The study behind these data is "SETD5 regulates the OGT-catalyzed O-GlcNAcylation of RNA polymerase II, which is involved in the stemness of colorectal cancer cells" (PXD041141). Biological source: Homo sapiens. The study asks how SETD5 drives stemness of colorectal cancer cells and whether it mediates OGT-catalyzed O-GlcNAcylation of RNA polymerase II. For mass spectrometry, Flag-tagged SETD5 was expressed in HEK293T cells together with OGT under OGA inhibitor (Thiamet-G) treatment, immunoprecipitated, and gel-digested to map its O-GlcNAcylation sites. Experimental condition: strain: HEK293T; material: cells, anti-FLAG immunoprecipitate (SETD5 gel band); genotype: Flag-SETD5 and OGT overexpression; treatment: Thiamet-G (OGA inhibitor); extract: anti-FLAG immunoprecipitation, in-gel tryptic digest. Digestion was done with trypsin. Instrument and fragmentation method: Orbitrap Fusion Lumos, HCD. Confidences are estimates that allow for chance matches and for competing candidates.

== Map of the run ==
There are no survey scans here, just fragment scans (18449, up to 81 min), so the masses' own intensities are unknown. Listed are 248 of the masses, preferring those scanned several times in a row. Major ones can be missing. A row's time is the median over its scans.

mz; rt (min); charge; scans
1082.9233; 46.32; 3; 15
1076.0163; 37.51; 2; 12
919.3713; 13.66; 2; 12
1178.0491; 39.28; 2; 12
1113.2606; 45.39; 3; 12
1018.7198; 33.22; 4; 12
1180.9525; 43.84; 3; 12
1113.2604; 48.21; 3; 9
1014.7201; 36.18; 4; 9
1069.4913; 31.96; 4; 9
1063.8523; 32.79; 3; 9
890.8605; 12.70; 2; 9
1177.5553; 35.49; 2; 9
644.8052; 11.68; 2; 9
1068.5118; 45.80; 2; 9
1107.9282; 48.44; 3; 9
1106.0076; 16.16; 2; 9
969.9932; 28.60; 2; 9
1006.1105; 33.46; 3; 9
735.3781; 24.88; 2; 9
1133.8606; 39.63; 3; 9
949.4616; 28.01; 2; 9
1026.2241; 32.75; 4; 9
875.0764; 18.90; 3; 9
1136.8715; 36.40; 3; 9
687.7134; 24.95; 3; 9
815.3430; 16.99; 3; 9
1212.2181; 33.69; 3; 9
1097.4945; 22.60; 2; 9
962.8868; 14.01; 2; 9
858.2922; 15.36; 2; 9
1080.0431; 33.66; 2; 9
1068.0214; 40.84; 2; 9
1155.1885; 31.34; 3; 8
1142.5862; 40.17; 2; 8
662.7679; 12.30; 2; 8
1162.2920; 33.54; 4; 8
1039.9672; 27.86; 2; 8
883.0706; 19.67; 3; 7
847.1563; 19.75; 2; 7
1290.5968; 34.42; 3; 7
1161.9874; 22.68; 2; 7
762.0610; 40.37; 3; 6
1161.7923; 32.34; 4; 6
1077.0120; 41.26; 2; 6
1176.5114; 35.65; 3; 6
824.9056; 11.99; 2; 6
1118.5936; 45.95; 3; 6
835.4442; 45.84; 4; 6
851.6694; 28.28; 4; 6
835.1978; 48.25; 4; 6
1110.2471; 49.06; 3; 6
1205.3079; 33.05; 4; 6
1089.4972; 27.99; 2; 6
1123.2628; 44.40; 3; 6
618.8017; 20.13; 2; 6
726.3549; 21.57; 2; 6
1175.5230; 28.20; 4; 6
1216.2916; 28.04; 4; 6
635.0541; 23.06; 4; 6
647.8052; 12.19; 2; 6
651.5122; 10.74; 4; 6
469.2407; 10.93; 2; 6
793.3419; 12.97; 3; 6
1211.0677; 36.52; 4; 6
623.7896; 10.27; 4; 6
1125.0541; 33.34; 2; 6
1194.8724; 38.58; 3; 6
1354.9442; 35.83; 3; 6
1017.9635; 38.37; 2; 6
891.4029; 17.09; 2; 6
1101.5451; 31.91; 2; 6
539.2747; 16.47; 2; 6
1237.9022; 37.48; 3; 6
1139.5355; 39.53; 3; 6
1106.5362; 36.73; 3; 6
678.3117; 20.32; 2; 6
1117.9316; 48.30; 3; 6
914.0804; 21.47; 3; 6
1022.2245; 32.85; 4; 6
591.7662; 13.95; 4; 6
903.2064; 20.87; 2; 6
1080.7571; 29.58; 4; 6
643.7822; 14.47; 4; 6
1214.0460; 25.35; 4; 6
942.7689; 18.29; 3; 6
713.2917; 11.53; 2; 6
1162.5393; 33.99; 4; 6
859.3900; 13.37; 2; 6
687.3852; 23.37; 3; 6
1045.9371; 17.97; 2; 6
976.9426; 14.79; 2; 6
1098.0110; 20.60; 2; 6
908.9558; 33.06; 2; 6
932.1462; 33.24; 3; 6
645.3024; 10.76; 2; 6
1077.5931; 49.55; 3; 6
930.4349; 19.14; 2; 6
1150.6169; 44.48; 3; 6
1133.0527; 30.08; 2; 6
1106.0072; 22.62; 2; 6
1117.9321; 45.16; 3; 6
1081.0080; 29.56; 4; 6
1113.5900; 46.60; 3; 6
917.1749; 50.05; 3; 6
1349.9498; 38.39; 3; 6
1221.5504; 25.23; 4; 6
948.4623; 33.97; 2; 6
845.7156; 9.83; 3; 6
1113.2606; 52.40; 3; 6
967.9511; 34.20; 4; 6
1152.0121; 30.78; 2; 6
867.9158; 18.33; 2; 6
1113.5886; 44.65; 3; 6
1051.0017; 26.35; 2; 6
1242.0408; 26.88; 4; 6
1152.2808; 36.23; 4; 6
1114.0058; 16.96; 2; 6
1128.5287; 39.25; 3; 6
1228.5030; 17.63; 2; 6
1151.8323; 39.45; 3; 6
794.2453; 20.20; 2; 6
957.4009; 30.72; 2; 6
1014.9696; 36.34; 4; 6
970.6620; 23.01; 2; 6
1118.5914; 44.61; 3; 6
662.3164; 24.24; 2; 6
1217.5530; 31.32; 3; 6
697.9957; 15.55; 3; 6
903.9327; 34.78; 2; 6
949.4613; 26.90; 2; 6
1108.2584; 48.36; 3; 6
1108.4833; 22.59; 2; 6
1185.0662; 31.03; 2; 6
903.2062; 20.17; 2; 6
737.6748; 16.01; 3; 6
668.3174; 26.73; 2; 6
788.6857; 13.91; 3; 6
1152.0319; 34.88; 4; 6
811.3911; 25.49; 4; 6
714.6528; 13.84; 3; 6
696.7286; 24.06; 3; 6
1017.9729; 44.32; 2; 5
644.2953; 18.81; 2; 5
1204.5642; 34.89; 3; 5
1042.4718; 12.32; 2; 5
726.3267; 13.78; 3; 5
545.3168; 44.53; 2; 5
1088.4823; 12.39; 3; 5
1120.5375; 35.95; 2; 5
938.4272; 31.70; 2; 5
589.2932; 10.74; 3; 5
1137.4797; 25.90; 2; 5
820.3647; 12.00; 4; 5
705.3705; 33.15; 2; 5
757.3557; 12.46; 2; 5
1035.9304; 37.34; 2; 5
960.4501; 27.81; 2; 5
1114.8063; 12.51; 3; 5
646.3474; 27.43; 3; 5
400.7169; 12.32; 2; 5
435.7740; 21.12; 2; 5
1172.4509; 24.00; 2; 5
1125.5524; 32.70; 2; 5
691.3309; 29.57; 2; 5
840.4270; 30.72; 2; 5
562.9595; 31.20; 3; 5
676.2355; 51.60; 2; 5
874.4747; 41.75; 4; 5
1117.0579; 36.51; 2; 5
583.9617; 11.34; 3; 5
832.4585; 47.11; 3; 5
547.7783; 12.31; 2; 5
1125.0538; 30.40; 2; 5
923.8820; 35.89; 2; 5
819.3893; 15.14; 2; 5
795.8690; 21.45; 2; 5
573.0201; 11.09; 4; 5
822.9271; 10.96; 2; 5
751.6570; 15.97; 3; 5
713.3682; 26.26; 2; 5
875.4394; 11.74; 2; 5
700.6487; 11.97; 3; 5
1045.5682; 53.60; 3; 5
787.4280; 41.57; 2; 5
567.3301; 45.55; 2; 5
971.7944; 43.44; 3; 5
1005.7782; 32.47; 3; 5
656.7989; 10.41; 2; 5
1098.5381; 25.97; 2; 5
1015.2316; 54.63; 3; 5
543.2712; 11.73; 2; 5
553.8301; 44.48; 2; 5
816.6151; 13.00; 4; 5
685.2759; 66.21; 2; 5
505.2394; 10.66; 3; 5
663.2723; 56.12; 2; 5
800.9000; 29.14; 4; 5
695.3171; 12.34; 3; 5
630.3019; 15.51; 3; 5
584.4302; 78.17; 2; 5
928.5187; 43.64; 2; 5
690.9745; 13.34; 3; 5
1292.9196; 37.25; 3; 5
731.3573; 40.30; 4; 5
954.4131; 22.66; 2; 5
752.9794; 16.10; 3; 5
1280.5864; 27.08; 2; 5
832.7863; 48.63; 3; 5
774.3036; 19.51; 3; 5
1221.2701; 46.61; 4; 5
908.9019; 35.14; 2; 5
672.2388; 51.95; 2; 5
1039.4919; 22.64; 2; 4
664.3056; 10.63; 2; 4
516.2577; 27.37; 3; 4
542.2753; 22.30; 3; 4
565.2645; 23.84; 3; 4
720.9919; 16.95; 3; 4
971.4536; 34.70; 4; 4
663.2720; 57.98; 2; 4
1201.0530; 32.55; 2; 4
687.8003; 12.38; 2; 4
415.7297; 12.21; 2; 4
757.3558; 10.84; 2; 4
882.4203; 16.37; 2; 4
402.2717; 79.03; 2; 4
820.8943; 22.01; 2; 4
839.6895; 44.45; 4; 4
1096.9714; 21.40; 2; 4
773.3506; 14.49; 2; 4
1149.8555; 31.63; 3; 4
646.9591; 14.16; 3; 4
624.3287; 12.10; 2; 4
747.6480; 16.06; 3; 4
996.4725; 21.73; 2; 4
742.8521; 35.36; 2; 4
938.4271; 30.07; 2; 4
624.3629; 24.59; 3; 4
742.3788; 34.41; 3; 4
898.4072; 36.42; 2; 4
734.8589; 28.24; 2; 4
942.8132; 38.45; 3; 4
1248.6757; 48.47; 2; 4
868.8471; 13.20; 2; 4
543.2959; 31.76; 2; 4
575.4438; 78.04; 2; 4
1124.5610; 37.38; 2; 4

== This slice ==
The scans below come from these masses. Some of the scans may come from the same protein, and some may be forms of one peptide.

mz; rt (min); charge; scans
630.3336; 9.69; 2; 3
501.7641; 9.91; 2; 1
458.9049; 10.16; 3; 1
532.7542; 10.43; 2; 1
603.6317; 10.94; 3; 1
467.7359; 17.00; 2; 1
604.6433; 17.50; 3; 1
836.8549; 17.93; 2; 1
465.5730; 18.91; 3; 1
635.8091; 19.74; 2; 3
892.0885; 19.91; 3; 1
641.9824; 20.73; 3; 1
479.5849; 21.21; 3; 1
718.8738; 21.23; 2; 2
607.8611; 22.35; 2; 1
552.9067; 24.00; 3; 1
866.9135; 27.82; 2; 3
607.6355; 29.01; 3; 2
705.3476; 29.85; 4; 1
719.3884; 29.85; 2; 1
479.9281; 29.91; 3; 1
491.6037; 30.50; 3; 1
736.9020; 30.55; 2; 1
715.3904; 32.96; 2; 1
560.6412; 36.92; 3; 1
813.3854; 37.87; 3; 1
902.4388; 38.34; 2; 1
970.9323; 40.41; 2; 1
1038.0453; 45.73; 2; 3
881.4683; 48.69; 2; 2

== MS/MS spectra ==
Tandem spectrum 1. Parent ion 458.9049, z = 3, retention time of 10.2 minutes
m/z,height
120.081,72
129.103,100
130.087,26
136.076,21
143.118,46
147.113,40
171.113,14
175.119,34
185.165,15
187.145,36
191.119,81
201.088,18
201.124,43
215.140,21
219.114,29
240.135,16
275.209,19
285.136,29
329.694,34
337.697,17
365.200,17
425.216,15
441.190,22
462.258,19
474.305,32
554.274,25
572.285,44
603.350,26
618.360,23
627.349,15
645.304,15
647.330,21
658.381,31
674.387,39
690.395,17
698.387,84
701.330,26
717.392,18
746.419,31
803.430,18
Matched peaks: 147.113 is y(1)+, 275.209 is y(2)+, 474.305 is y(4)+, 603.350 is y(5)+, 674.387 is y(6)+, 337.697 is y(6)++, 803.430 is y(7)+, 285.136 is b(2)+, 572.285 is b(5)+, 701.330 is b(6)+, 129.103 is y(1)-H2O+, 130.087 is y(1)-NH3+, 441.190 is b(4)-H2O+, 554.274 is b(5)-H2O+, 120.081 is imm. F
Top candidate: HFSSLEAEAQKK
Est. probability: 99%
Lower-ranked matches: -
From: Centrosomal protein of 164 kDa (CEP164, Q9UPV0)

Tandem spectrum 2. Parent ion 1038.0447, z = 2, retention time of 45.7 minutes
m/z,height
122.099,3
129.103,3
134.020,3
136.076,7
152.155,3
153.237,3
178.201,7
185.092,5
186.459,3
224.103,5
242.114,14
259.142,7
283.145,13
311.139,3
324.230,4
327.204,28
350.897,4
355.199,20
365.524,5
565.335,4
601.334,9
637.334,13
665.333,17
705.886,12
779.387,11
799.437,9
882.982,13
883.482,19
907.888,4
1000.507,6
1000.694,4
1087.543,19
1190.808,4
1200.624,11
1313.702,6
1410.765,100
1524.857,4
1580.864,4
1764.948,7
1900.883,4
Matched peaks: 601.334 is y(5)+, 799.437 is y(7)+, 1000.507 is y(9)+, 1087.543 is y(10)+, 1200.624 is y(11)+, 1313.702 is y(12)+, 1410.765 is y(13)+, 705.886 is y(13)++, 1580.864 is y(15)+, 1764.948 is y(17)+, 882.982 is y(17)++, 311.139 is b(2)+, 665.333 is b(6)+, 283.145 is a(2)+, 637.334 is a(6)+, 185.092 is internal PS, 224.103 is internal PSG-H2O, 242.114 is internal PSG, 324.230 is internal IPL, 355.199 is internal PSGI, 565.335 is internal PSGIPL, 136.076 is imm. Y, 883.482 is y(17)++ iso1
Top candidate: YFPSGIPLLSNSPTPLESR
Est. probability: 99%
Lower-ranked matches: -
From: Centrosomal protein of 164 kDa (CEP164, Q9UPV0)

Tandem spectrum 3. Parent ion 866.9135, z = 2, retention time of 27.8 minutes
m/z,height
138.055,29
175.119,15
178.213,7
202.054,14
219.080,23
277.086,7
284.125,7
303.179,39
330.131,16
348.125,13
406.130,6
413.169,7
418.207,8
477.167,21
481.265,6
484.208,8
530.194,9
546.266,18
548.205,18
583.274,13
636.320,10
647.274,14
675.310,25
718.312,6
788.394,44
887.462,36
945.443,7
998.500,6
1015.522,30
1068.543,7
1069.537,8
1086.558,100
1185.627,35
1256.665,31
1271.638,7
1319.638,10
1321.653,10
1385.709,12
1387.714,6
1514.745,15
Matched peaks: 175.119 is y(1)+, 303.179 is y(2)+, 418.207 is y(3)+, 546.266 is y(4)+, 675.310 is y(5)+, 788.394 is y(6)+, 887.462 is y(7)+, 1015.522 is y(8)+, 1086.558 is y(9)+, 1185.627 is y(10)+, 1256.665 is y(11)+, 1385.709 is y(12)+, 1514.745 is y(13)+, 219.080 is b(2)+, 348.125 is b(3)+, 477.167 is b(4)+, 548.205 is b(5)+, 647.274 is b(6)+, 718.312 is b(7)+, 945.443 is b(9)+, 998.500 is y(8)-NH3+, 1068.543 is y(9)-H2O+, 1069.537 is y(9)-NH3+, 284.125 is b(3)-CH4SO+, 413.169 is b(4)-CH4SO+, 484.208 is b(5)-CH4SO+, 530.194 is b(5)-H2O+, 583.274 is b(6)-CH4SO+, 277.086 is internal M(+15.99)E, 330.131 is internal EEA, 406.130 is internal M(+15.99)EE
Top candidate: AM(+15.99)EEAVAQVLEQDQR
Est. probability: 99%
Lower-ranked matches: -
From: Centrosomal protein of 164 kDa (CEP164, Q9UPV0)

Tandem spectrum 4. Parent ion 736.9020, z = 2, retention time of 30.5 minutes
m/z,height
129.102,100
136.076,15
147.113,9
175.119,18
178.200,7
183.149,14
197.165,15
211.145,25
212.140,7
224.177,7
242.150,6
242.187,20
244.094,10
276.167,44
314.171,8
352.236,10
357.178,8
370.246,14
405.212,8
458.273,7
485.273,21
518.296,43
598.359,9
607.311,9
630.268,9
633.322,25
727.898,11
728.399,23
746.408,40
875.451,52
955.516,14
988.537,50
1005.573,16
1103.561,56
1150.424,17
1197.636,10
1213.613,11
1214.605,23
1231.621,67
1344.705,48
Matched peaks: 175.119 is y(1)+, 276.167 is y(2)+, 405.212 is y(3)+, 518.296 is y(4)+, 633.322 is y(5)+, 746.408 is y(6)+, 875.451 is y(7)+, 988.537 is y(8)+, 1103.561 is y(9)+, 1231.621 is y(10)+, 1344.705 is y(11)+, 242.187 is b(2)+, 370.246 is b(3)+, 485.273 is b(4)+, 598.359 is b(5)+, 955.516 is b(8)+, 1197.636 is b(10)+, 1213.613 is y(10)-H2O+, 1214.605 is y(10)-NH3+, 607.311 is y(10)-H2O++, 224.177 is b(2)-H2O+, 352.236 is b(3)-H2O+, 727.898 is precursor-H2O++, 242.150 is internal LQ, 244.094 is internal QD, 357.178 is internal LQD
Top candidate: KLQDLELDLETR
Est. probability: 99%
Lower-ranked matches: -
From: Centrosomal protein of 164 kDa (CEP164, Q9UPV0)

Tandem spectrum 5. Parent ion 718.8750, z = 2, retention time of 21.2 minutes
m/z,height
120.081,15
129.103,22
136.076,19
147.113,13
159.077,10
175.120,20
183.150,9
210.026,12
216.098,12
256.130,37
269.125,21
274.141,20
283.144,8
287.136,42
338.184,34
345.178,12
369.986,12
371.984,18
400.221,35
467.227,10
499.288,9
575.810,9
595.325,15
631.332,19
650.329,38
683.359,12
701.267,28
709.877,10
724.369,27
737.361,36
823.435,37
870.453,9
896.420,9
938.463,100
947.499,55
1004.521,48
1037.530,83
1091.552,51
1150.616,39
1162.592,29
Matched peaks: 175.120 is y(1)+, 338.184 is y(2)+, 467.227 is y(3)+, 595.325 is y(4)+, 724.369 is y(5)+, 823.435 is y(6)+, 938.463 is y(7)+, 1037.530 is y(8)+, 1150.616 is y(9)+, 575.810 is y(9)++, 683.359 is y(11)++, 159.077 is b(2)+, 287.136 is b(3)+, 400.221 is b(4)+, 499.288 is b(5)+, 631.332 is y(10)-NH3++, 269.125 is b(3)-H2O+, 709.877 is precursor-H2O++, 216.098 is internal SQ, 136.076 is imm. Y
Top candidate: ASQLVDVEKEYR
Est. probability: 99%
Lower-ranked matches: -
From: DNA excision repair protein ERCC-6 (ERCC6, Q03468)

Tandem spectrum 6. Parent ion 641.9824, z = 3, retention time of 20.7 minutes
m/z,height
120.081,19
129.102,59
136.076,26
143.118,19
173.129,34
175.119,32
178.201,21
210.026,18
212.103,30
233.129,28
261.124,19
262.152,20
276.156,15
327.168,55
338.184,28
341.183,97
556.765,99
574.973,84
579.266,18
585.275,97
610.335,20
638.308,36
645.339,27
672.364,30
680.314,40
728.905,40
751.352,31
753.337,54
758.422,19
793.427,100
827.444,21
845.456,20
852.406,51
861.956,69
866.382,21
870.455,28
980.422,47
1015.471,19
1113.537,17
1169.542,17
Matched peaks: 276.156 is y(2)+, 579.266 is y(5)+, 680.314 is y(6)+, 751.352 is y(7)+, 866.382 is y(8)+, 980.422 is y(9)+, 645.339 is b(6)+, 758.422 is b(7)+, 845.456 is b(8)+, 129.102 is y(1)-H2O+, 827.444 is b(8)-H2O+, 120.081 is imm. F
Top candidate: KFPASNISVNDATSSEEK
Est. probability: 99%
Lower-ranked matches: -
From: DNA excision repair protein ERCC-6 (ERCC6, Q03468)

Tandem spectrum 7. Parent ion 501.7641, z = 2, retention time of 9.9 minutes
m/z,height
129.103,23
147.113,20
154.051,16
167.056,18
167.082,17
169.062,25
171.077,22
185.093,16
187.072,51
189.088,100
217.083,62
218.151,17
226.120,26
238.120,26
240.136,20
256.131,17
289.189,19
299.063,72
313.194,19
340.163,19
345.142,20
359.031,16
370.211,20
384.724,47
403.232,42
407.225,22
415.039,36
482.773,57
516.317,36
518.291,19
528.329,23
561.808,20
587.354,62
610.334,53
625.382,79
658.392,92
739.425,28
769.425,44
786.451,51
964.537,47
Matched peaks: 147.113 is y(1)+, 218.151 is y(2)+, 289.189 is y(3)+, 403.232 is y(4)+, 516.317 is y(5)+, 587.354 is y(6)+, 658.392 is y(7)+, 786.451 is y(8)+, 217.083 is b(2)+, 345.142 is b(3)+, 129.103 is y(1)-H2O+, 769.425 is y(8)-NH3+, 189.088 is a(2)+, 370.211 is internal AALN
Top candidate: SEQAALNAAK
Est. probability: 99%
Lower-ranked matches: -
From: Centrosomal protein of 164 kDa (CEP164, Q9UPV0)

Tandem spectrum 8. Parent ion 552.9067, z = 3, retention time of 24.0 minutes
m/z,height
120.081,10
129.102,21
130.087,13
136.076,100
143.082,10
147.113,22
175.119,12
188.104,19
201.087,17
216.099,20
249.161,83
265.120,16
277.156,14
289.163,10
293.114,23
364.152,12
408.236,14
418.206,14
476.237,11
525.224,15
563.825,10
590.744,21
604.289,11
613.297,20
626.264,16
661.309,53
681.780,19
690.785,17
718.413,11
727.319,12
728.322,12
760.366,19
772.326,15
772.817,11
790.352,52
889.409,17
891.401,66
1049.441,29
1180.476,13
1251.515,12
Matched peaks: 147.113 is y(1)+, 476.237 is y(4)+, 613.297 is y(5)+, 760.366 is y(6)+, 889.409 is y(7)+, 1049.441 is y(8)+, 525.224 is y(8)++, 1180.476 is y(9)+, 590.744 is y(9)++, 1251.515 is y(10)+, 626.264 is y(10)++, 690.785 is y(11)++, 277.156 is b(2)+, 129.102 is y(1)-H2O+, 130.087 is y(1)-NH3+, 681.780 is y(11)-H2O++, 249.161 is a(2)+, 201.087 is internal EA, 265.120 is internal YE-CO, 293.114 is internal YE, 364.152 is internal YEA, 120.081 is imm. F, 136.076 is imm. Y
Top candidate: LYEAMC(+57.02)EFHEAEK
Est. probability: 99%
Lower-ranked matches: -
From: RNA polymerase-associated protein CTR9 homolog (CTR9, Q6PD62)

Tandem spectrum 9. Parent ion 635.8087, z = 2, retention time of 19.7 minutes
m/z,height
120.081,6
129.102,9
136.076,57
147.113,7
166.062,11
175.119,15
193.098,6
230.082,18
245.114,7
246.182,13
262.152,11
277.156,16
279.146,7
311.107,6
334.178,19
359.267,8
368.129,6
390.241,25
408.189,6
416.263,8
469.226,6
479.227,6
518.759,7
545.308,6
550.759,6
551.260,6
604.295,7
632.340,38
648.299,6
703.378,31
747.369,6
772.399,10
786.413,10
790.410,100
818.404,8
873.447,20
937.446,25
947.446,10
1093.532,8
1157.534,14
Matched peaks: 175.119 is y(1)+, 416.263 is y(3)+, 545.308 is y(4)+, 632.340 is y(5)+, 703.378 is y(6)+, 790.410 is y(7)+, 937.446 is y(8)+, 469.226 is y(8)++, 550.759 is y(9)++, 1157.534 is y(10)+, 334.178 is b(3)+, 772.399 is y(7)-H2O+, 873.447 is y(8)-CH4SO+, 518.759 is y(9)-CH4SO++, 1093.532 is y(10)-CH4SO+, 311.107 is internal YM(+15.99), 368.129 is internal GYM(+15.99), 136.076 is imm. Y, 551.260 is y(9)++ iso1
Top candidate: LGYM(+15.99)SASEQLR
Est. probability: 99%
Lower-ranked matches: -
From: Centrosomal protein of 164 kDa (CEP164, Q9UPV0)

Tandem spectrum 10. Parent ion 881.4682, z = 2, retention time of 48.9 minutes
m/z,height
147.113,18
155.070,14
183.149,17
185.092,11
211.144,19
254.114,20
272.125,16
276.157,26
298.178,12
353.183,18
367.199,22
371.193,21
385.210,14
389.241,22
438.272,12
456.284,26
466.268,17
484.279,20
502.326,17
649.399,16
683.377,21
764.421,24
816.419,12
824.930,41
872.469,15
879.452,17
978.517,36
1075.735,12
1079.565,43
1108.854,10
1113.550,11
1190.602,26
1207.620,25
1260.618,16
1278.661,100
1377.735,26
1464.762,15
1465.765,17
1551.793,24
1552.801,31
Matched peaks: 147.113 is y(1)+, 276.157 is y(2)+, 389.241 is y(3)+, 502.326 is y(4)+, 649.399 is y(5)+, 764.421 is y(6)+, 879.452 is y(7)+, 978.517 is y(8)+, 1079.565 is y(9)+, 1207.620 is y(10)+, 1278.661 is y(11)+, 1377.735 is y(12)+, 1464.762 is y(13)+, 1551.793 is y(14)+, 824.930 is y(15)++, 211.144 is b(2)+, 298.178 is b(3)+, 385.210 is b(4)+, 484.279 is b(5)+, 683.377 is b(7)+, 1113.550 is b(11)+, 1260.618 is b(12)+, 1190.602 is y(10)-NH3+, 816.419 is y(15)-NH3++, 367.199 is b(4)-H2O+, 466.268 is b(5)-H2O+, 183.149 is a(2)+, 456.284 is a(5)+, 872.469 is precursor-H2O++, 185.092 is internal PS, 254.114 is internal PSS-H2O, 272.125 is internal PSS, 371.193 is internal PSSV, 1465.765 is y(13)+ iso1, 1552.801 is y(14)+ iso1
Top candidate: LPSSVAQTVDDFLLEK
Est. probability: 99%
Lower-ranked matches: -
From: Centrosomal protein of 164 kDa (CEP164, Q9UPV0)

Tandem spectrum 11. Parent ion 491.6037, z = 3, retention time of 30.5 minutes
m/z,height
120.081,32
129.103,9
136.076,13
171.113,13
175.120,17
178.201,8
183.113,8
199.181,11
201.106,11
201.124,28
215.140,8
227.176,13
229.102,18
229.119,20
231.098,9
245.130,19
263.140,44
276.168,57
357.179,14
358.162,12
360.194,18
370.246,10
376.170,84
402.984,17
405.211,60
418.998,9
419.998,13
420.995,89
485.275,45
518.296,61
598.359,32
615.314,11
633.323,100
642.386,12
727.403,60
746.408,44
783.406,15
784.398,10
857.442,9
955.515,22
The same neutral mass as scan 4, in a different charge state and at about the same time. Recurring here: scan 4's b(5)+, b(8)+, y(1)+, y(2)+, y(3)+, y(4)+, y(5)+ and y(6)+.
Matched peaks: 175.120 is y(1)+, 276.168 is y(2)+, 405.211 is y(3)+, 518.296 is y(4)+, 633.323 is y(5)+, 746.408 is y(6)+, 370.246 is b(3)+, 485.275 is b(4)+, 598.359 is b(5)+, 727.403 is b(6)+, 955.515 is b(8)+, 615.314 is y(5)-H2O+, 857.442 is y(7)-H2O+, 201.124 is internal DL-CO, 229.119 is internal DL, 231.098 is internal ET, 357.179 is internal LQD, 358.162 is internal DLE
Top candidate: KLQDLELDLETR
Est. probability: 99%
Lower-ranked matches: -
From: Centrosomal protein of 164 kDa (CEP164, Q9UPV0)

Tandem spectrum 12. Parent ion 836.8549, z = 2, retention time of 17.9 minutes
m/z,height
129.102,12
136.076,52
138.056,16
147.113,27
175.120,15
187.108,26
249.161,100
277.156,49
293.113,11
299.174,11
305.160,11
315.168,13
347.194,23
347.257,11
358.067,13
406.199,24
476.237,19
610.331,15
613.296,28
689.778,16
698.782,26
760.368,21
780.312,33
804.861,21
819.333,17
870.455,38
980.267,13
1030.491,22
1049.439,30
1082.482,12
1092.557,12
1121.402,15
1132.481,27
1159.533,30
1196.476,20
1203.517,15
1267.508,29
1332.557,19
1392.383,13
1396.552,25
Relative to scan 8, the neutral mass is about 16.00 Da heavier. Recurring here: scan 8's b(2)+, y(1)+, y(4)+, y(5)+, y(6)+ and y(8)+. Shifted by that mass, divided by the ion's charge: scan 8's y(9)+ to 1196.476, y(10)+ to 1267.508, y(11)++ to 698.782.
Matched peaks: 147.113 is y(1)+, 347.194 is y(3)+, 476.237 is y(4)+, 613.296 is y(5)+, 760.368 is y(6)+, 1049.439 is y(8)+, 1196.476 is y(9)+, 1267.508 is y(10)+, 1396.552 is y(11)+, 698.782 is y(11)++, 780.312 is y(12)++, 277.156 is b(2)+, 406.199 is b(3)+, 129.102 is y(1)-H2O+, 1132.481 is y(9)-CH4SO+, 1203.517 is y(10)-CH4SO+, 1332.557 is y(11)-CH4SO+, 689.778 is y(11)-H2O++, 249.161 is a(2)+, 804.861 is precursor-CH4SO++, 293.113 is internal YE, 136.076 is imm. Y
Top candidate: LYEAM(+15.99)C(+57.02)EFHEAEK
Est. probability: 99%
Lower-ranked matches: -
From: RNA polymerase-associated protein CTR9 homolog (CTR9, Q6PD62)

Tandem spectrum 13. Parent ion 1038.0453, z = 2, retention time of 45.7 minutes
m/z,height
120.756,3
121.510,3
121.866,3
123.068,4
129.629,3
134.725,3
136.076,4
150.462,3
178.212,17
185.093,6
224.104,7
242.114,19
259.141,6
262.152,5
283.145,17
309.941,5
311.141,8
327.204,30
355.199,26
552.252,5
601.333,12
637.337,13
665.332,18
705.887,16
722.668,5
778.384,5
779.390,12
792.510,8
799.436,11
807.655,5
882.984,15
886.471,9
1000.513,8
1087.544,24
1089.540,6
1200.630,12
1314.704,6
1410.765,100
The same precursor as scan 2 and at about the same time. Shared peaks include that scan's y(5)+, y(7)+, y(9)+, y(10)+, y(11)+, y(13)+, y(13)++ and y(17)++.
Matched peaks: 262.152 is y(2)+, 601.333 is y(5)+, 799.436 is y(7)+, 886.471 is y(8)+, 1000.513 is y(9)+, 1087.544 is y(10)+, 1200.630 is y(11)+, 1410.765 is y(13)+, 705.887 is y(13)++, 882.984 is y(17)++, 311.141 is b(2)+, 552.252 is b(5)+, 665.332 is b(6)+, 283.145 is a(2)+, 637.337 is a(6)+, 185.093 is internal PS, 224.104 is internal PSG-H2O, 242.114 is internal PSG, 355.199 is internal PSGI, 136.076 is imm. Y
Top candidate: YFPSGIPLLSNSPTPLESR
Est. probability: 99%
Lower-ranked matches: -
From: Centrosomal protein of 164 kDa (CEP164, Q9UPV0)

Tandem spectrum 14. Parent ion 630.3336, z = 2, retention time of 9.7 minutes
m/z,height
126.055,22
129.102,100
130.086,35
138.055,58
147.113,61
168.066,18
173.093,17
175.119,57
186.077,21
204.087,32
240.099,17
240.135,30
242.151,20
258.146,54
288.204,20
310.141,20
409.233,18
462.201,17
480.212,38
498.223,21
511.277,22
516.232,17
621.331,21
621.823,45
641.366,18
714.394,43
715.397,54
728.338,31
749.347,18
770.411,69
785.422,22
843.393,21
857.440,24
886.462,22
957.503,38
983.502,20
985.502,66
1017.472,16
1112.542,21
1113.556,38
Matched peaks: 147.113 is y(1)+, 641.366 is b(5)+, 770.411 is b(6)+, 857.440 is b(7)+, 985.502 is b(8)+, 1113.556 is b(9)+, 129.102 is y(1)-H2O+, 130.086 is y(1)-NH3+, 258.146 is y(2)-NH3+, 957.503 is a(8)+, 621.331 is precursor-H2O++, 621.823 is precursor-NH3++
Top candidate: LREELESQQK
Est. probability: 99%
Lower-ranked matches: -
From: Centrosomal protein of 164 kDa (CEP164, Q9UPV0)

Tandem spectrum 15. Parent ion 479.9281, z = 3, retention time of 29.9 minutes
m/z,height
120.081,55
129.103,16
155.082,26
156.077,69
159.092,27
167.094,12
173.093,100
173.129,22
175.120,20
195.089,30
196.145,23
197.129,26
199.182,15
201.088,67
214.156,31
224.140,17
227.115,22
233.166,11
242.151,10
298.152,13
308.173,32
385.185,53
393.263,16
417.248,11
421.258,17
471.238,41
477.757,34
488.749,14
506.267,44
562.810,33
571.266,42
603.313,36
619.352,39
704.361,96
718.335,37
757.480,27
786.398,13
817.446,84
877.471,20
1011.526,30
Matched peaks: 175.120 is y(1)+, 417.248 is y(3)+, 603.313 is y(5)+, 704.361 is y(6)+, 817.446 is y(7)+, 477.757 is y(8)++, 1011.526 is y(9)+, 506.267 is y(9)++, 562.810 is y(10)++, 619.352 is y(11)++, 201.088 is b(2)+, 173.093 is a(2)+, 167.094 is internal GH-CO, 195.089 is internal GH, 308.173 is internal LGH, 421.258 is internal LLGH
Top candidate: AELLGHLTGELER
Est. probability: 99%
Lower-ranked matches: -
From: Centrosomal protein of 164 kDa (CEP164, Q9UPV0)

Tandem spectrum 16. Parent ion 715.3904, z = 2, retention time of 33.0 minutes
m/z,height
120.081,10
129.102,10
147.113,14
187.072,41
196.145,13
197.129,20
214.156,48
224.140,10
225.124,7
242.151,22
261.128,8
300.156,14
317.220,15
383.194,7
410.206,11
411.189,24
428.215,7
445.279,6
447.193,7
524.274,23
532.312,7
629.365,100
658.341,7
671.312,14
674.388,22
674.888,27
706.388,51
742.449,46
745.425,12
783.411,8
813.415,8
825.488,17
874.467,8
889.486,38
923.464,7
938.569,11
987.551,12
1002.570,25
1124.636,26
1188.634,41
Matched peaks: 147.113 is y(1)+, 317.220 is y(3)+, 445.279 is y(4)+, 532.312 is y(5)+, 629.365 is y(6)+, 742.449 is y(7)+, 889.486 is y(8)+, 1002.570 is y(9)+, 1188.634 is y(11)+, 242.151 is b(2)+, 428.215 is b(4)+, 129.102 is y(1)-H2O+, 825.488 is y(8)-CH4SO+, 938.569 is y(9)-CH4SO+, 1124.636 is y(11)-CH4SO+, 224.140 is b(2)-H2O+, 225.124 is b(2)-NH3+, 410.206 is b(4)-H2O+, 411.189 is b(4)-NH3+, 524.274 is b(5)-NH3+, 671.312 is b(6)-NH3+, 783.411 is b(7)-H2O+, 214.156 is a(2)+, 706.388 is precursor-H2O++, 187.072 is internal GE, 261.128 is internal LM(+15.99), 300.156 is internal LGE, 447.193 is internal GELM(+15.99)
Top candidate: QLGELM(+15.99)LPSQGLK
Est. probability: 99%
Lower-ranked matches: -
From: Centrosomal protein of 164 kDa (CEP164, Q9UPV0)

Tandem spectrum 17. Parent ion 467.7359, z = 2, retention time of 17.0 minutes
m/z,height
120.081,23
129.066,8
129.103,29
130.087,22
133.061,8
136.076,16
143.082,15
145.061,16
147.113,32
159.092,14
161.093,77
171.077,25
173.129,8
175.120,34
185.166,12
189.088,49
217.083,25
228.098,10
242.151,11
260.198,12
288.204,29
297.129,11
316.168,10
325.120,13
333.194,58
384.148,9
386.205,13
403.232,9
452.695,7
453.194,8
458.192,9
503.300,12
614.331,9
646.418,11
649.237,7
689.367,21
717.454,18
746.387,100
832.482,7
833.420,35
Matched peaks: 147.113 is y(1)+, 333.194 is y(2)+, 503.300 is y(4)+, 689.367 is y(6)+, 746.387 is y(7)+, 833.420 is y(8)+, 189.088 is b(2)+, 129.103 is y(1)-H2O+, 130.087 is y(1)-NH3+, 316.168 is y(2)-NH3+, 614.331 is y(5)-H2O+, 171.077 is b(2)-H2O+, 228.098 is b(3)-H2O+, 161.093 is a(2)+, 145.061 is internal SG, 159.092 is imm. W
Top candidate: TSGGEGIWK
Est. probability: 99%
Lower-ranked matches: -
From: DNA excision repair protein ERCC-6 (ERCC6, Q03468)

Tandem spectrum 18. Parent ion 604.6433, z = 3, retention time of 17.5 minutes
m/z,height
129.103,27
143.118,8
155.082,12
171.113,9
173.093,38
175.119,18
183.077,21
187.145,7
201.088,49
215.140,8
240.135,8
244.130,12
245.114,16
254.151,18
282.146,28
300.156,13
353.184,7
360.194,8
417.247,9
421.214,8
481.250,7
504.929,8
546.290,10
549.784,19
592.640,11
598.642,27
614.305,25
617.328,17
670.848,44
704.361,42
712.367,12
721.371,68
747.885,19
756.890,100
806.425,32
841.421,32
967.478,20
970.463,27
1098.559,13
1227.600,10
Matched peaks: 175.119 is y(1)+, 417.247 is y(3)+, 546.290 is y(4)+, 617.328 is y(5)+, 704.361 is y(6)+, 841.421 is y(7)+, 421.214 is y(7)++, 970.463 is y(8)+, 1098.559 is y(9)+, 549.784 is y(9)++, 1227.600 is y(10)+, 614.305 is y(10)++, 670.848 is y(11)++, 721.371 is y(12)++, 756.890 is y(13)++, 504.929 is y(13)+++, 806.425 is y(14)++, 201.088 is b(2)+, 300.156 is b(3)+, 712.367 is y(12)-H2O++, 747.885 is y(13)-H2O++, 183.077 is b(2)-H2O+, 282.146 is b(3)-H2O+, 353.184 is b(4)-H2O+, 173.093 is a(2)+, 598.642 is precursor-H2O+++, 143.118 is internal AV-CO, 171.113 is internal AV, 187.145 is internal TL-CO, 215.140 is internal TL
Top candidate: EAVATLEKEHSAELER
Est. probability: 99%
Lower-ranked matches: -
From: Centrosomal protein of 164 kDa (CEP164, Q9UPV0)

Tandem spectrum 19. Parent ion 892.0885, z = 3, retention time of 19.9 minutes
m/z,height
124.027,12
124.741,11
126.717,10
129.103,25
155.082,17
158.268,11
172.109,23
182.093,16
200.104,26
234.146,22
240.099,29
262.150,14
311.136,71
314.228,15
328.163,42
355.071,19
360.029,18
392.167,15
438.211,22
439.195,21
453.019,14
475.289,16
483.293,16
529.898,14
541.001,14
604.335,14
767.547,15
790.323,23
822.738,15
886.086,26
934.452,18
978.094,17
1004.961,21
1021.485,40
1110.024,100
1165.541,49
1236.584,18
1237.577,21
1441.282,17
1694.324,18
Matched peaks: 234.146 is y(2)+, 475.289 is y(4)+, 604.335 is y(5)+, 934.452 is y(8)+, 1021.485 is y(9)+, 1236.584 is y(11)+, 1004.961 is y(18)++, 1110.024 is y(20)++, 200.104 is b(2)+, 328.163 is b(3)+, 129.103 is y(1)-H2O+, 1165.541 is y(21)-NH3++, 182.093 is b(2)-H2O+, 311.136 is b(3)-NH3+, 438.211 is b(4)-H2O+, 439.195 is b(4)-NH3+, 172.109 is a(2)+, 886.086 is precursor-H2O+++, 1237.577 is y(11)+ iso1
Top candidate: QAQQPLGIEDKDDSQSSQDELQSK
Est. probability: 90%
Lower-ranked matches: -
From: Centrosomal protein of 164 kDa (CEP164, Q9UPV0)

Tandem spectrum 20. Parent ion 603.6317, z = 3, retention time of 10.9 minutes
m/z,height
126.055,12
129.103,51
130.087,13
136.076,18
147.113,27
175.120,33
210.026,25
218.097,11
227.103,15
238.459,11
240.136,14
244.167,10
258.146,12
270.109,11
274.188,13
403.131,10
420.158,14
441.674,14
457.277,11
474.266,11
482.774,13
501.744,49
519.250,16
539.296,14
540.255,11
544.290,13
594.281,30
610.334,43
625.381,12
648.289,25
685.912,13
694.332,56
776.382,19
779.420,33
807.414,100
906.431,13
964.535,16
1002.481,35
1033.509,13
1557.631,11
Matched peaks: 147.113 is y(1)+, 519.250 is y(4)+, 648.289 is y(5)+, 776.382 is y(6)+, 1002.481 is y(8)+, 501.744 is y(8)++, 540.255 is b(6)+, 694.332 is b(8)+, 807.414 is b(9)+, 1033.509 is b(11)+, 129.103 is y(1)-H2O+, 130.087 is y(1)-NH3+, 258.146 is y(2)-H2O+, 779.420 is a(9)+, 227.103 is internal PE
Top candidate: (-17.03)-QGSGARPGLPEKEENEK
Est. probability: 90%
Lower-ranked matches: -
From: Centrosomal protein of 164 kDa (CEP164, Q9UPV0)

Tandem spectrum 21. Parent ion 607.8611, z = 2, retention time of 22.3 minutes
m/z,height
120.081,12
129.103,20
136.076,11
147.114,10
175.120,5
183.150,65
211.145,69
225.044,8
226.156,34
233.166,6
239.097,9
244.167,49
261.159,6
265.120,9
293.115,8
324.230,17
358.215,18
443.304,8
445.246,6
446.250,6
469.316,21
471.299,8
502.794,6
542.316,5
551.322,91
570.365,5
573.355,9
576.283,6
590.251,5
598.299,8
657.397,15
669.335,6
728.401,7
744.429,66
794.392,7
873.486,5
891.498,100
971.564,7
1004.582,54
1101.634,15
Matched peaks: 147.114 is y(1)+, 244.167 is y(2)+, 469.316 is y(4)+, 570.365 is y(5)+, 657.397 is y(6)+, 744.429 is y(7)+, 891.498 is y(8)+, 446.250 is y(8)++, 1004.582 is y(9)+, 502.794 is y(9)++, 1101.634 is y(10)+, 551.322 is y(10)++, 211.145 is b(2)+, 324.230 is b(3)+, 471.299 is b(4)+, 971.564 is b(9)+, 129.103 is y(1)-H2O+, 226.156 is y(2)-H2O+, 873.486 is y(8)-H2O+, 542.316 is y(10)-H2O++, 728.401 is b(7)-H2O+, 183.150 is a(2)+, 443.304 is a(4)+, 233.166 is internal LF-CO, 261.159 is internal LF, 358.215 is internal PLF, 445.246 is internal PLFS, 120.081 is imm. F
Top candidate: LPLFSSTPKPK
Est. probability: 99%
Lower-ranked matches: -
From: Centrosomal protein of 164 kDa (CEP164, Q9UPV0)

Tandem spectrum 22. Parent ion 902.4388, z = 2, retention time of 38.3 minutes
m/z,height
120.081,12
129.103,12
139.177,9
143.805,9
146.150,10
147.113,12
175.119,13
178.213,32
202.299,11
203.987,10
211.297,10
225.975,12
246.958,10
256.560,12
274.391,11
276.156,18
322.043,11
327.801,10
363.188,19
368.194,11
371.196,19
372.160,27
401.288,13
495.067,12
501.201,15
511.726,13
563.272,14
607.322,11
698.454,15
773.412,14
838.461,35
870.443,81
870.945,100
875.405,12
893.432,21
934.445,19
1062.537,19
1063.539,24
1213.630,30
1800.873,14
Matched peaks: 147.113 is y(1)+, 276.156 is y(2)+, 363.188 is y(3)+, 563.272 is y(5)+, 934.445 is y(8)+, 1062.537 is y(9)+, 773.412 is y(13)++, 372.160 is b(3)+, 501.201 is b(4)+, 870.443 is b(7)+, 129.103 is y(1)-H2O+, 893.432 is precursor-H2O++, 371.196 is internal LEQ, 1063.539 is y(9)+ iso1
Top candidate: (-17.03)-QM(+15.99)LEQLKEEIEASEK
Est. probability: 99%
Lower-ranked matches: -
From: Centrosomal protein of 164 kDa (CEP164, Q9UPV0)

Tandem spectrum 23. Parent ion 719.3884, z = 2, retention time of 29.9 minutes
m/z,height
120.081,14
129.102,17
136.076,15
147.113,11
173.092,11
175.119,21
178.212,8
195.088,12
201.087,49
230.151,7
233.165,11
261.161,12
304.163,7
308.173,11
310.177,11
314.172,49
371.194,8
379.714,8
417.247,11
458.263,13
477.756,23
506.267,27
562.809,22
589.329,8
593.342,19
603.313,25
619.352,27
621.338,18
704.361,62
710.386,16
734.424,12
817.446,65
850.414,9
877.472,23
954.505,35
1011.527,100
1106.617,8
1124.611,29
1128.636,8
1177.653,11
Same neutral mass as scan 15, at another charge and at about the same time. Shared peaks include scan 15's y(5)+, y(6)+, y(7)+, y(8)++, y(9)+, y(9)++, y(10)++ and y(11)++.
Matched peaks: 175.119 is y(1)+, 304.163 is y(2)+, 417.247 is y(3)+, 603.313 is y(5)+, 704.361 is y(6)+, 817.446 is y(7)+, 954.505 is y(8)+, 477.756 is y(8)++, 1011.527 is y(9)+, 506.267 is y(9)++, 1124.611 is y(10)+, 562.809 is y(10)++, 619.352 is y(11)++, 201.087 is b(2)+, 314.172 is b(3)+, 621.338 is b(6)+, 734.424 is b(7)+, 173.092 is a(2)+, 593.342 is a(6)+, 710.386 is precursor-H2O++, 195.088 is internal GH, 308.173 is internal LGH
Top candidate: AELLGHLTGELER
Est. probability: 99%
Lower-ranked matches: -
From: Centrosomal protein of 164 kDa (CEP164, Q9UPV0)

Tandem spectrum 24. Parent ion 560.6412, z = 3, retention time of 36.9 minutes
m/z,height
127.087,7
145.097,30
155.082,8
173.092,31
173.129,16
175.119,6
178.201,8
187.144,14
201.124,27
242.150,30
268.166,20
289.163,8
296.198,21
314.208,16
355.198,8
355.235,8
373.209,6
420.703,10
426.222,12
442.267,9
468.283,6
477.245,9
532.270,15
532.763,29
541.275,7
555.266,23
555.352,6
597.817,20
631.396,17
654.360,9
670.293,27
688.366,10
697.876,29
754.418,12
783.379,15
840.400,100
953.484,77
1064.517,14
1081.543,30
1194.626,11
Matched peaks: 175.119 is y(1)+, 289.163 is y(2)+, 426.222 is y(3)+, 555.266 is y(4)+, 670.293 is y(5)+, 783.379 is y(6)+, 840.400 is y(7)+, 420.703 is y(7)++, 953.484 is y(8)+, 477.245 is y(8)++, 1081.543 is y(9)+, 541.275 is y(9)++, 1194.626 is y(10)+, 597.817 is y(10)++, 654.360 is y(11)++, 697.876 is y(12)++, 754.418 is y(13)++, 173.092 is b(2)+, 373.209 is b(4)+, 1064.517 is y(9)-NH3+, 532.270 is y(9)-H2O++, 532.763 is y(9)-NH3++, 155.082 is b(2)-H2O+, 268.166 is b(3)-H2O+, 355.198 is b(4)-H2O+, 468.283 is b(5)-H2O+, 145.097 is a(2)+, 173.129 is internal LS-CO, 201.124 is internal LS, 242.150 is internal LQ, 296.198 is internal LSL-H2O, 314.208 is internal LSL, 355.235 is internal LLQ, 442.267 is internal SLLQ
Top candidate: ATLSLLQLGLDEHNR
Est. probability: 99%
Lower-ranked matches: -
From: Centrosomal protein of 164 kDa (CEP164, Q9UPV0)

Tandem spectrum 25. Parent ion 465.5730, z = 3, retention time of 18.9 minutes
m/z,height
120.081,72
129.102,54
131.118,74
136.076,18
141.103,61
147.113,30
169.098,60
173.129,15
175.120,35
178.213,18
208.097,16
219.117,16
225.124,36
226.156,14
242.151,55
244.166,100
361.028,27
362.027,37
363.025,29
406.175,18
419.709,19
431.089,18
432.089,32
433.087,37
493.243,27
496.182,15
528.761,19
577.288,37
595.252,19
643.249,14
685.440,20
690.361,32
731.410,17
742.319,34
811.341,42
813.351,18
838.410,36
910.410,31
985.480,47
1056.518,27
Matched peaks: 147.113 is y(1)+, 244.166 is y(2)+, 838.410 is y(8)+, 419.709 is y(8)++, 985.480 is y(9)+, 493.243 is y(9)++, 1056.518 is y(10)+, 528.761 is y(10)++, 577.288 is y(11)++, 242.151 is b(2)+, 129.102 is y(1)-H2O+, 226.156 is y(2)-H2O+, 225.124 is b(2)-NH3+, 120.081 is imm. F
Top candidate: IQPAFGADHDVPK
Est. probability: 99%
Lower-ranked matches: -
From: DNA excision repair protein ERCC-6 (ERCC6, Q03468)

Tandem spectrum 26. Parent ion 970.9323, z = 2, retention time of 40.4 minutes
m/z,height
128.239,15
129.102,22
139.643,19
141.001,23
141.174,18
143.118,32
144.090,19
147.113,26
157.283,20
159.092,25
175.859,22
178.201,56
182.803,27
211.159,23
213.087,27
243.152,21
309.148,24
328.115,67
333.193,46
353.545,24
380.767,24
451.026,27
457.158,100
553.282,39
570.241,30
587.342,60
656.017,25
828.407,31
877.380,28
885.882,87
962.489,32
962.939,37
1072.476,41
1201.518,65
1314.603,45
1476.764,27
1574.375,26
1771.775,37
Matched peaks: 147.113 is y(1)+, 333.193 is y(2)+, 553.282 is y(4)+, 828.407 is y(6)+, 1072.476 is y(8)+, 1201.518 is y(9)+, 1314.603 is y(10)+, 885.882 is y(14)++, 129.102 is y(1)-H2O+, 143.118 is a(2)+, 328.115 is internal PDD, 457.158 is internal PDDE, 570.241 is internal PDDEL, 159.092 is imm. W
Top candidate: GLPDDELEEDQFGYWK
Est. probability: 99%
Lower-ranked matches: -
From: DNA excision repair protein ERCC-6 (ERCC6, Q03468)

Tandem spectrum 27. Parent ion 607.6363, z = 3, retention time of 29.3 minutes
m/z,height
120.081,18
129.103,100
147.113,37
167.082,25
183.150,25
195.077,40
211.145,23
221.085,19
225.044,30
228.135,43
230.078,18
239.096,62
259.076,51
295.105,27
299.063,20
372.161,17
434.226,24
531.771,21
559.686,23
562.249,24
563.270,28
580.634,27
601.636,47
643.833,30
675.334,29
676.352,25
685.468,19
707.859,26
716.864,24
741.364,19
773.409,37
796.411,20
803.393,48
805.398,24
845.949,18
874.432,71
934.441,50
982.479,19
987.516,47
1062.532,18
Relative to scan 22, this peptide measures about 17.02 Da heavier. Shared peaks include scan 22's y(1)+, y(5)+, y(8)+, y(9)+ and y(13)++.
Matched peaks: 147.113 is y(1)+, 434.226 is y(4)+, 563.270 is y(5)+, 676.352 is y(6)+, 805.398 is y(7)+, 934.441 is y(8)+, 1062.532 is y(9)+, 531.771 is y(9)++, 716.864 is y(12)++, 773.409 is y(13)++, 129.103 is y(1)-H2O+, 643.833 is y(11)-NH3++, 707.859 is y(12)-H2O++, 259.076 is b(2)-NH3+, 372.161 is b(3)-NH3+, 741.364 is b(6)-H2O+, 601.636 is precursor-H2O+++
Top candidate: QM(+15.99)LEQLKEEIEASEK
Est. probability: 99%
Lower-ranked matches: -
From: Centrosomal protein of 164 kDa (CEP164, Q9UPV0)

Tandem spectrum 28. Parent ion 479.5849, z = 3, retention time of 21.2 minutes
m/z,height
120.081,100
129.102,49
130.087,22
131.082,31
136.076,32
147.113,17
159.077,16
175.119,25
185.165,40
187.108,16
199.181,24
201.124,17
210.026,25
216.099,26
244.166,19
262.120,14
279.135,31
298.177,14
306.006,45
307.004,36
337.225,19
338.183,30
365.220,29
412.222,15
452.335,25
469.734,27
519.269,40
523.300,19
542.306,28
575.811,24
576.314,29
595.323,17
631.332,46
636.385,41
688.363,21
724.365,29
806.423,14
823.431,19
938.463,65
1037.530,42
The same neutral mass as scan 5, at another charge and at about the same time. The peaks in common include that scan's y(1)+, y(2)+, y(4)+, y(5)+, y(6)+, y(7)+, y(8)+ and y(9)++.
Matched peaks: 175.119 is y(1)+, 338.183 is y(2)+, 595.323 is y(4)+, 724.365 is y(5)+, 823.431 is y(6)+, 412.222 is y(6)++, 938.463 is y(7)+, 469.734 is y(7)++, 1037.530 is y(8)+, 519.269 is y(8)++, 575.811 is y(9)++, 159.077 is b(2)+, 631.332 is y(10)-NH3++, 131.082 is a(2)+, 136.076 is imm. Y, 576.314 is y(9)++ iso1
Top candidate: ASQLVDVEKEYR
Est. probability: 99%
Lower-ranked matches: -
From: DNA excision repair protein ERCC-6 (ERCC6, Q03468)

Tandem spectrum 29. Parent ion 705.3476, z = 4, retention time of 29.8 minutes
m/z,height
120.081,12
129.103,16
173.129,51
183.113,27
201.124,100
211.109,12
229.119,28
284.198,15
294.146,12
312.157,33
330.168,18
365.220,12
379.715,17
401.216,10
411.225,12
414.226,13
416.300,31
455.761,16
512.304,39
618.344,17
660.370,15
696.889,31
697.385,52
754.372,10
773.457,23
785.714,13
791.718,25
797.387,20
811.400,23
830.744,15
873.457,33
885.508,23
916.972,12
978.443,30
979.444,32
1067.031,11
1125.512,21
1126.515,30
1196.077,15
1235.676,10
Matched peaks: 416.300 is y(3)+, 660.370 is y(5)+, 773.457 is y(6)+, 455.761 is y(7)++, 512.304 is y(8)++, 1235.676 is y(10)+, 618.344 is y(10)++, 873.457 is y(14)++, 916.972 is y(15)++, 754.372 is y(19)+++, 797.387 is y(20)+++, 229.119 is b(2)+, 330.168 is b(3)+, 129.103 is y(1)-H2O+, 211.109 is b(2)-H2O+, 312.157 is b(3)-H2O+, 411.225 is b(4)-H2O+, 201.124 is a(2)+, 120.081 is imm. F
Top candidate: EVTVEENNASPHFEPDLHIEDLRK
Est. probability: 99%
Lower-ranked matches: -
From: Centrosomal protein of 164 kDa (CEP164, Q9UPV0)

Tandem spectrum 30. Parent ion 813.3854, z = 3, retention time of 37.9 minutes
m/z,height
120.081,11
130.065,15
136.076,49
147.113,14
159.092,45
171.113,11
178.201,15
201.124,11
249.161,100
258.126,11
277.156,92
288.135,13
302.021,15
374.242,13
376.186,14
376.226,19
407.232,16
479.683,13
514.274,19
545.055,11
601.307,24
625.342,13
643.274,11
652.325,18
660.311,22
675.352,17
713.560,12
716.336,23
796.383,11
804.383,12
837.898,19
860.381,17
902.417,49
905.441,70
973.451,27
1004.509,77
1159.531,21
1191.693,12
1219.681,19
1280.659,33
Matched peaks: 514.274 is y(5)+, 601.307 is y(6)+, 716.336 is y(7)+, 902.417 is y(8)+, 973.451 is y(9)+, 1159.531 is y(10)+, 288.135 is b(3)-H2O+, 120.081 is imm. F, 159.092 is imm. W
Top candidate: FSALSSATPTSTQWAWDSGQGPR
Est. probability: 90%
Lower-ranked matches: -
From: Centrosomal protein of 164 kDa (CEP164, Q9UPV0)

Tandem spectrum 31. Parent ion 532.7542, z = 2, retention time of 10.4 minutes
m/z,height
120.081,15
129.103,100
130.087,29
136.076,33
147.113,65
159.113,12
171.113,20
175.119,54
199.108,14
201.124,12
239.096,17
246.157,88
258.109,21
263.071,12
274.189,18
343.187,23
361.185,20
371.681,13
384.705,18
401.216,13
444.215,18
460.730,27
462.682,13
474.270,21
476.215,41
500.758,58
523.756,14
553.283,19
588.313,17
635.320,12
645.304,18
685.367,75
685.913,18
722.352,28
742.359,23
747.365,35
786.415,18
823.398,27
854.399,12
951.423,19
Matched peaks: 147.113 is y(1)+, 553.283 is y(4)+, 747.365 is y(6)+, 951.423 is y(8)+, 476.215 is y(8)++, 171.113 is b(2)+, 129.103 is y(1)-H2O+, 130.087 is y(1)-NH3+, 444.215 is y(8)-CH4SO++, 854.399 is b(8)-CH4SO+, 500.758 is precursor-CH4SO++, 523.756 is precursor-H2O++, 120.081 is imm. F
Top candidate: LGM(+15.99)GHC(+57.02)FVK
Est. probability: 99%
Lower-ranked matches: -
From: RNA polymerase-associated protein CTR9 homolog (CTR9, Q6PD62)

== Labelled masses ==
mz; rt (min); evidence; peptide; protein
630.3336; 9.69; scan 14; LREELESQQK; CEP164
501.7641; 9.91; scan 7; SEQAALNAAK; CEP164
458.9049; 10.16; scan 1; HFSSLEAEAQKK; CEP164
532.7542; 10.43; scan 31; LGM(+15.99)GHC(+57.02)FVK; CTR9
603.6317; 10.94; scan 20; (-17.03)-QGSGARPGLPEKEENEK; CEP164
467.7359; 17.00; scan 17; TSGGEGIWK; ERCC6
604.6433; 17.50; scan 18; EAVATLEKEHSAELER; CEP164
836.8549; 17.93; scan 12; LYEAM(+15.99)C(+57.02)EFHEAEK; CTR9
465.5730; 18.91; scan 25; IQPAFGADHDVPK; ERCC6
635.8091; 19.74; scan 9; LGYM(+15.99)SASEQLR; CEP164
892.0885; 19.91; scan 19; QAQQPLGIEDKDDSQSSQDELQSK; CEP164
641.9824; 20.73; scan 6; KFPASNISVNDATSSEEK; ERCC6
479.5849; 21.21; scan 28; ASQLVDVEKEYR; ERCC6
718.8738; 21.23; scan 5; ASQLVDVEKEYR; ERCC6
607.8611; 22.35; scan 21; LPLFSSTPKPK; CEP164
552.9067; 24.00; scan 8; LYEAMC(+57.02)EFHEAEK; CTR9
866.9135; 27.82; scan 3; AM(+15.99)EEAVAQVLEQDQR; CEP164
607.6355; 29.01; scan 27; QM(+15.99)LEQLKEEIEASEK; CEP164
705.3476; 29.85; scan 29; EVTVEENNASPHFEPDLHIEDLRK; CEP164
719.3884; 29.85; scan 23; AELLGHLTGELER; CEP164
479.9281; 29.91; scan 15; AELLGHLTGELER; CEP164
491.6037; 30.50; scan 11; KLQDLELDLETR; CEP164
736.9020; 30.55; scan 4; KLQDLELDLETR; CEP164
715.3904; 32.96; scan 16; QLGELM(+15.99)LPSQGLK; CEP164
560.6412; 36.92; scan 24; ATLSLLQLGLDEHNR; CEP164
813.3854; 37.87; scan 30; FSALSSATPTSTQWAWDSGQGPR; CEP164
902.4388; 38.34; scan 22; (-17.03)-QM(+15.99)LEQLKEEIEASEK; CEP164
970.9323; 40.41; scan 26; GLPDDELEEDQFGYWK; ERCC6
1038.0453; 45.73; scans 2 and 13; YFPSGIPLLSNSPTPLESR; CEP164
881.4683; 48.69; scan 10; LPSSVAQTVDDFLLEK; CEP164

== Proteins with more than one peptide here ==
- Scans 1, 2, 3, 4, 7, 9, 10, 11, 13, 14, 15, 16, 18, 19, 20, 21, 22, 23, 24, 27, 29 and 30: 18 peptides of Centrosomal protein of 164 kDa (CEP164, Q9UPV0). These scans cover residues 178-190, 302-318, 439-462, 594-608, 699-708, 720-744, 761-776, 878-890, 923-934, 1028-1039, 1045-1068, 1321-1359, 1363-1392 and 1429-1454 of its 1460 residues.
- Scans 5, 6, 17, 25, 26 and 28: 5 peptides of DNA excision repair protein ERCC-6 (ERCC6, Q03468). These scans cover residues 123-134, 821-836, 1040-1052, 1055-1072 and 1479-1487 of its 1493 residues.
- Scans 8, 12 and 31: 2 peptides of RNA polymerase-associated protein CTR9 homolog (CTR9, Q6PD62). These scans cover residues 202-210 and 506-518 of its 1173 residues.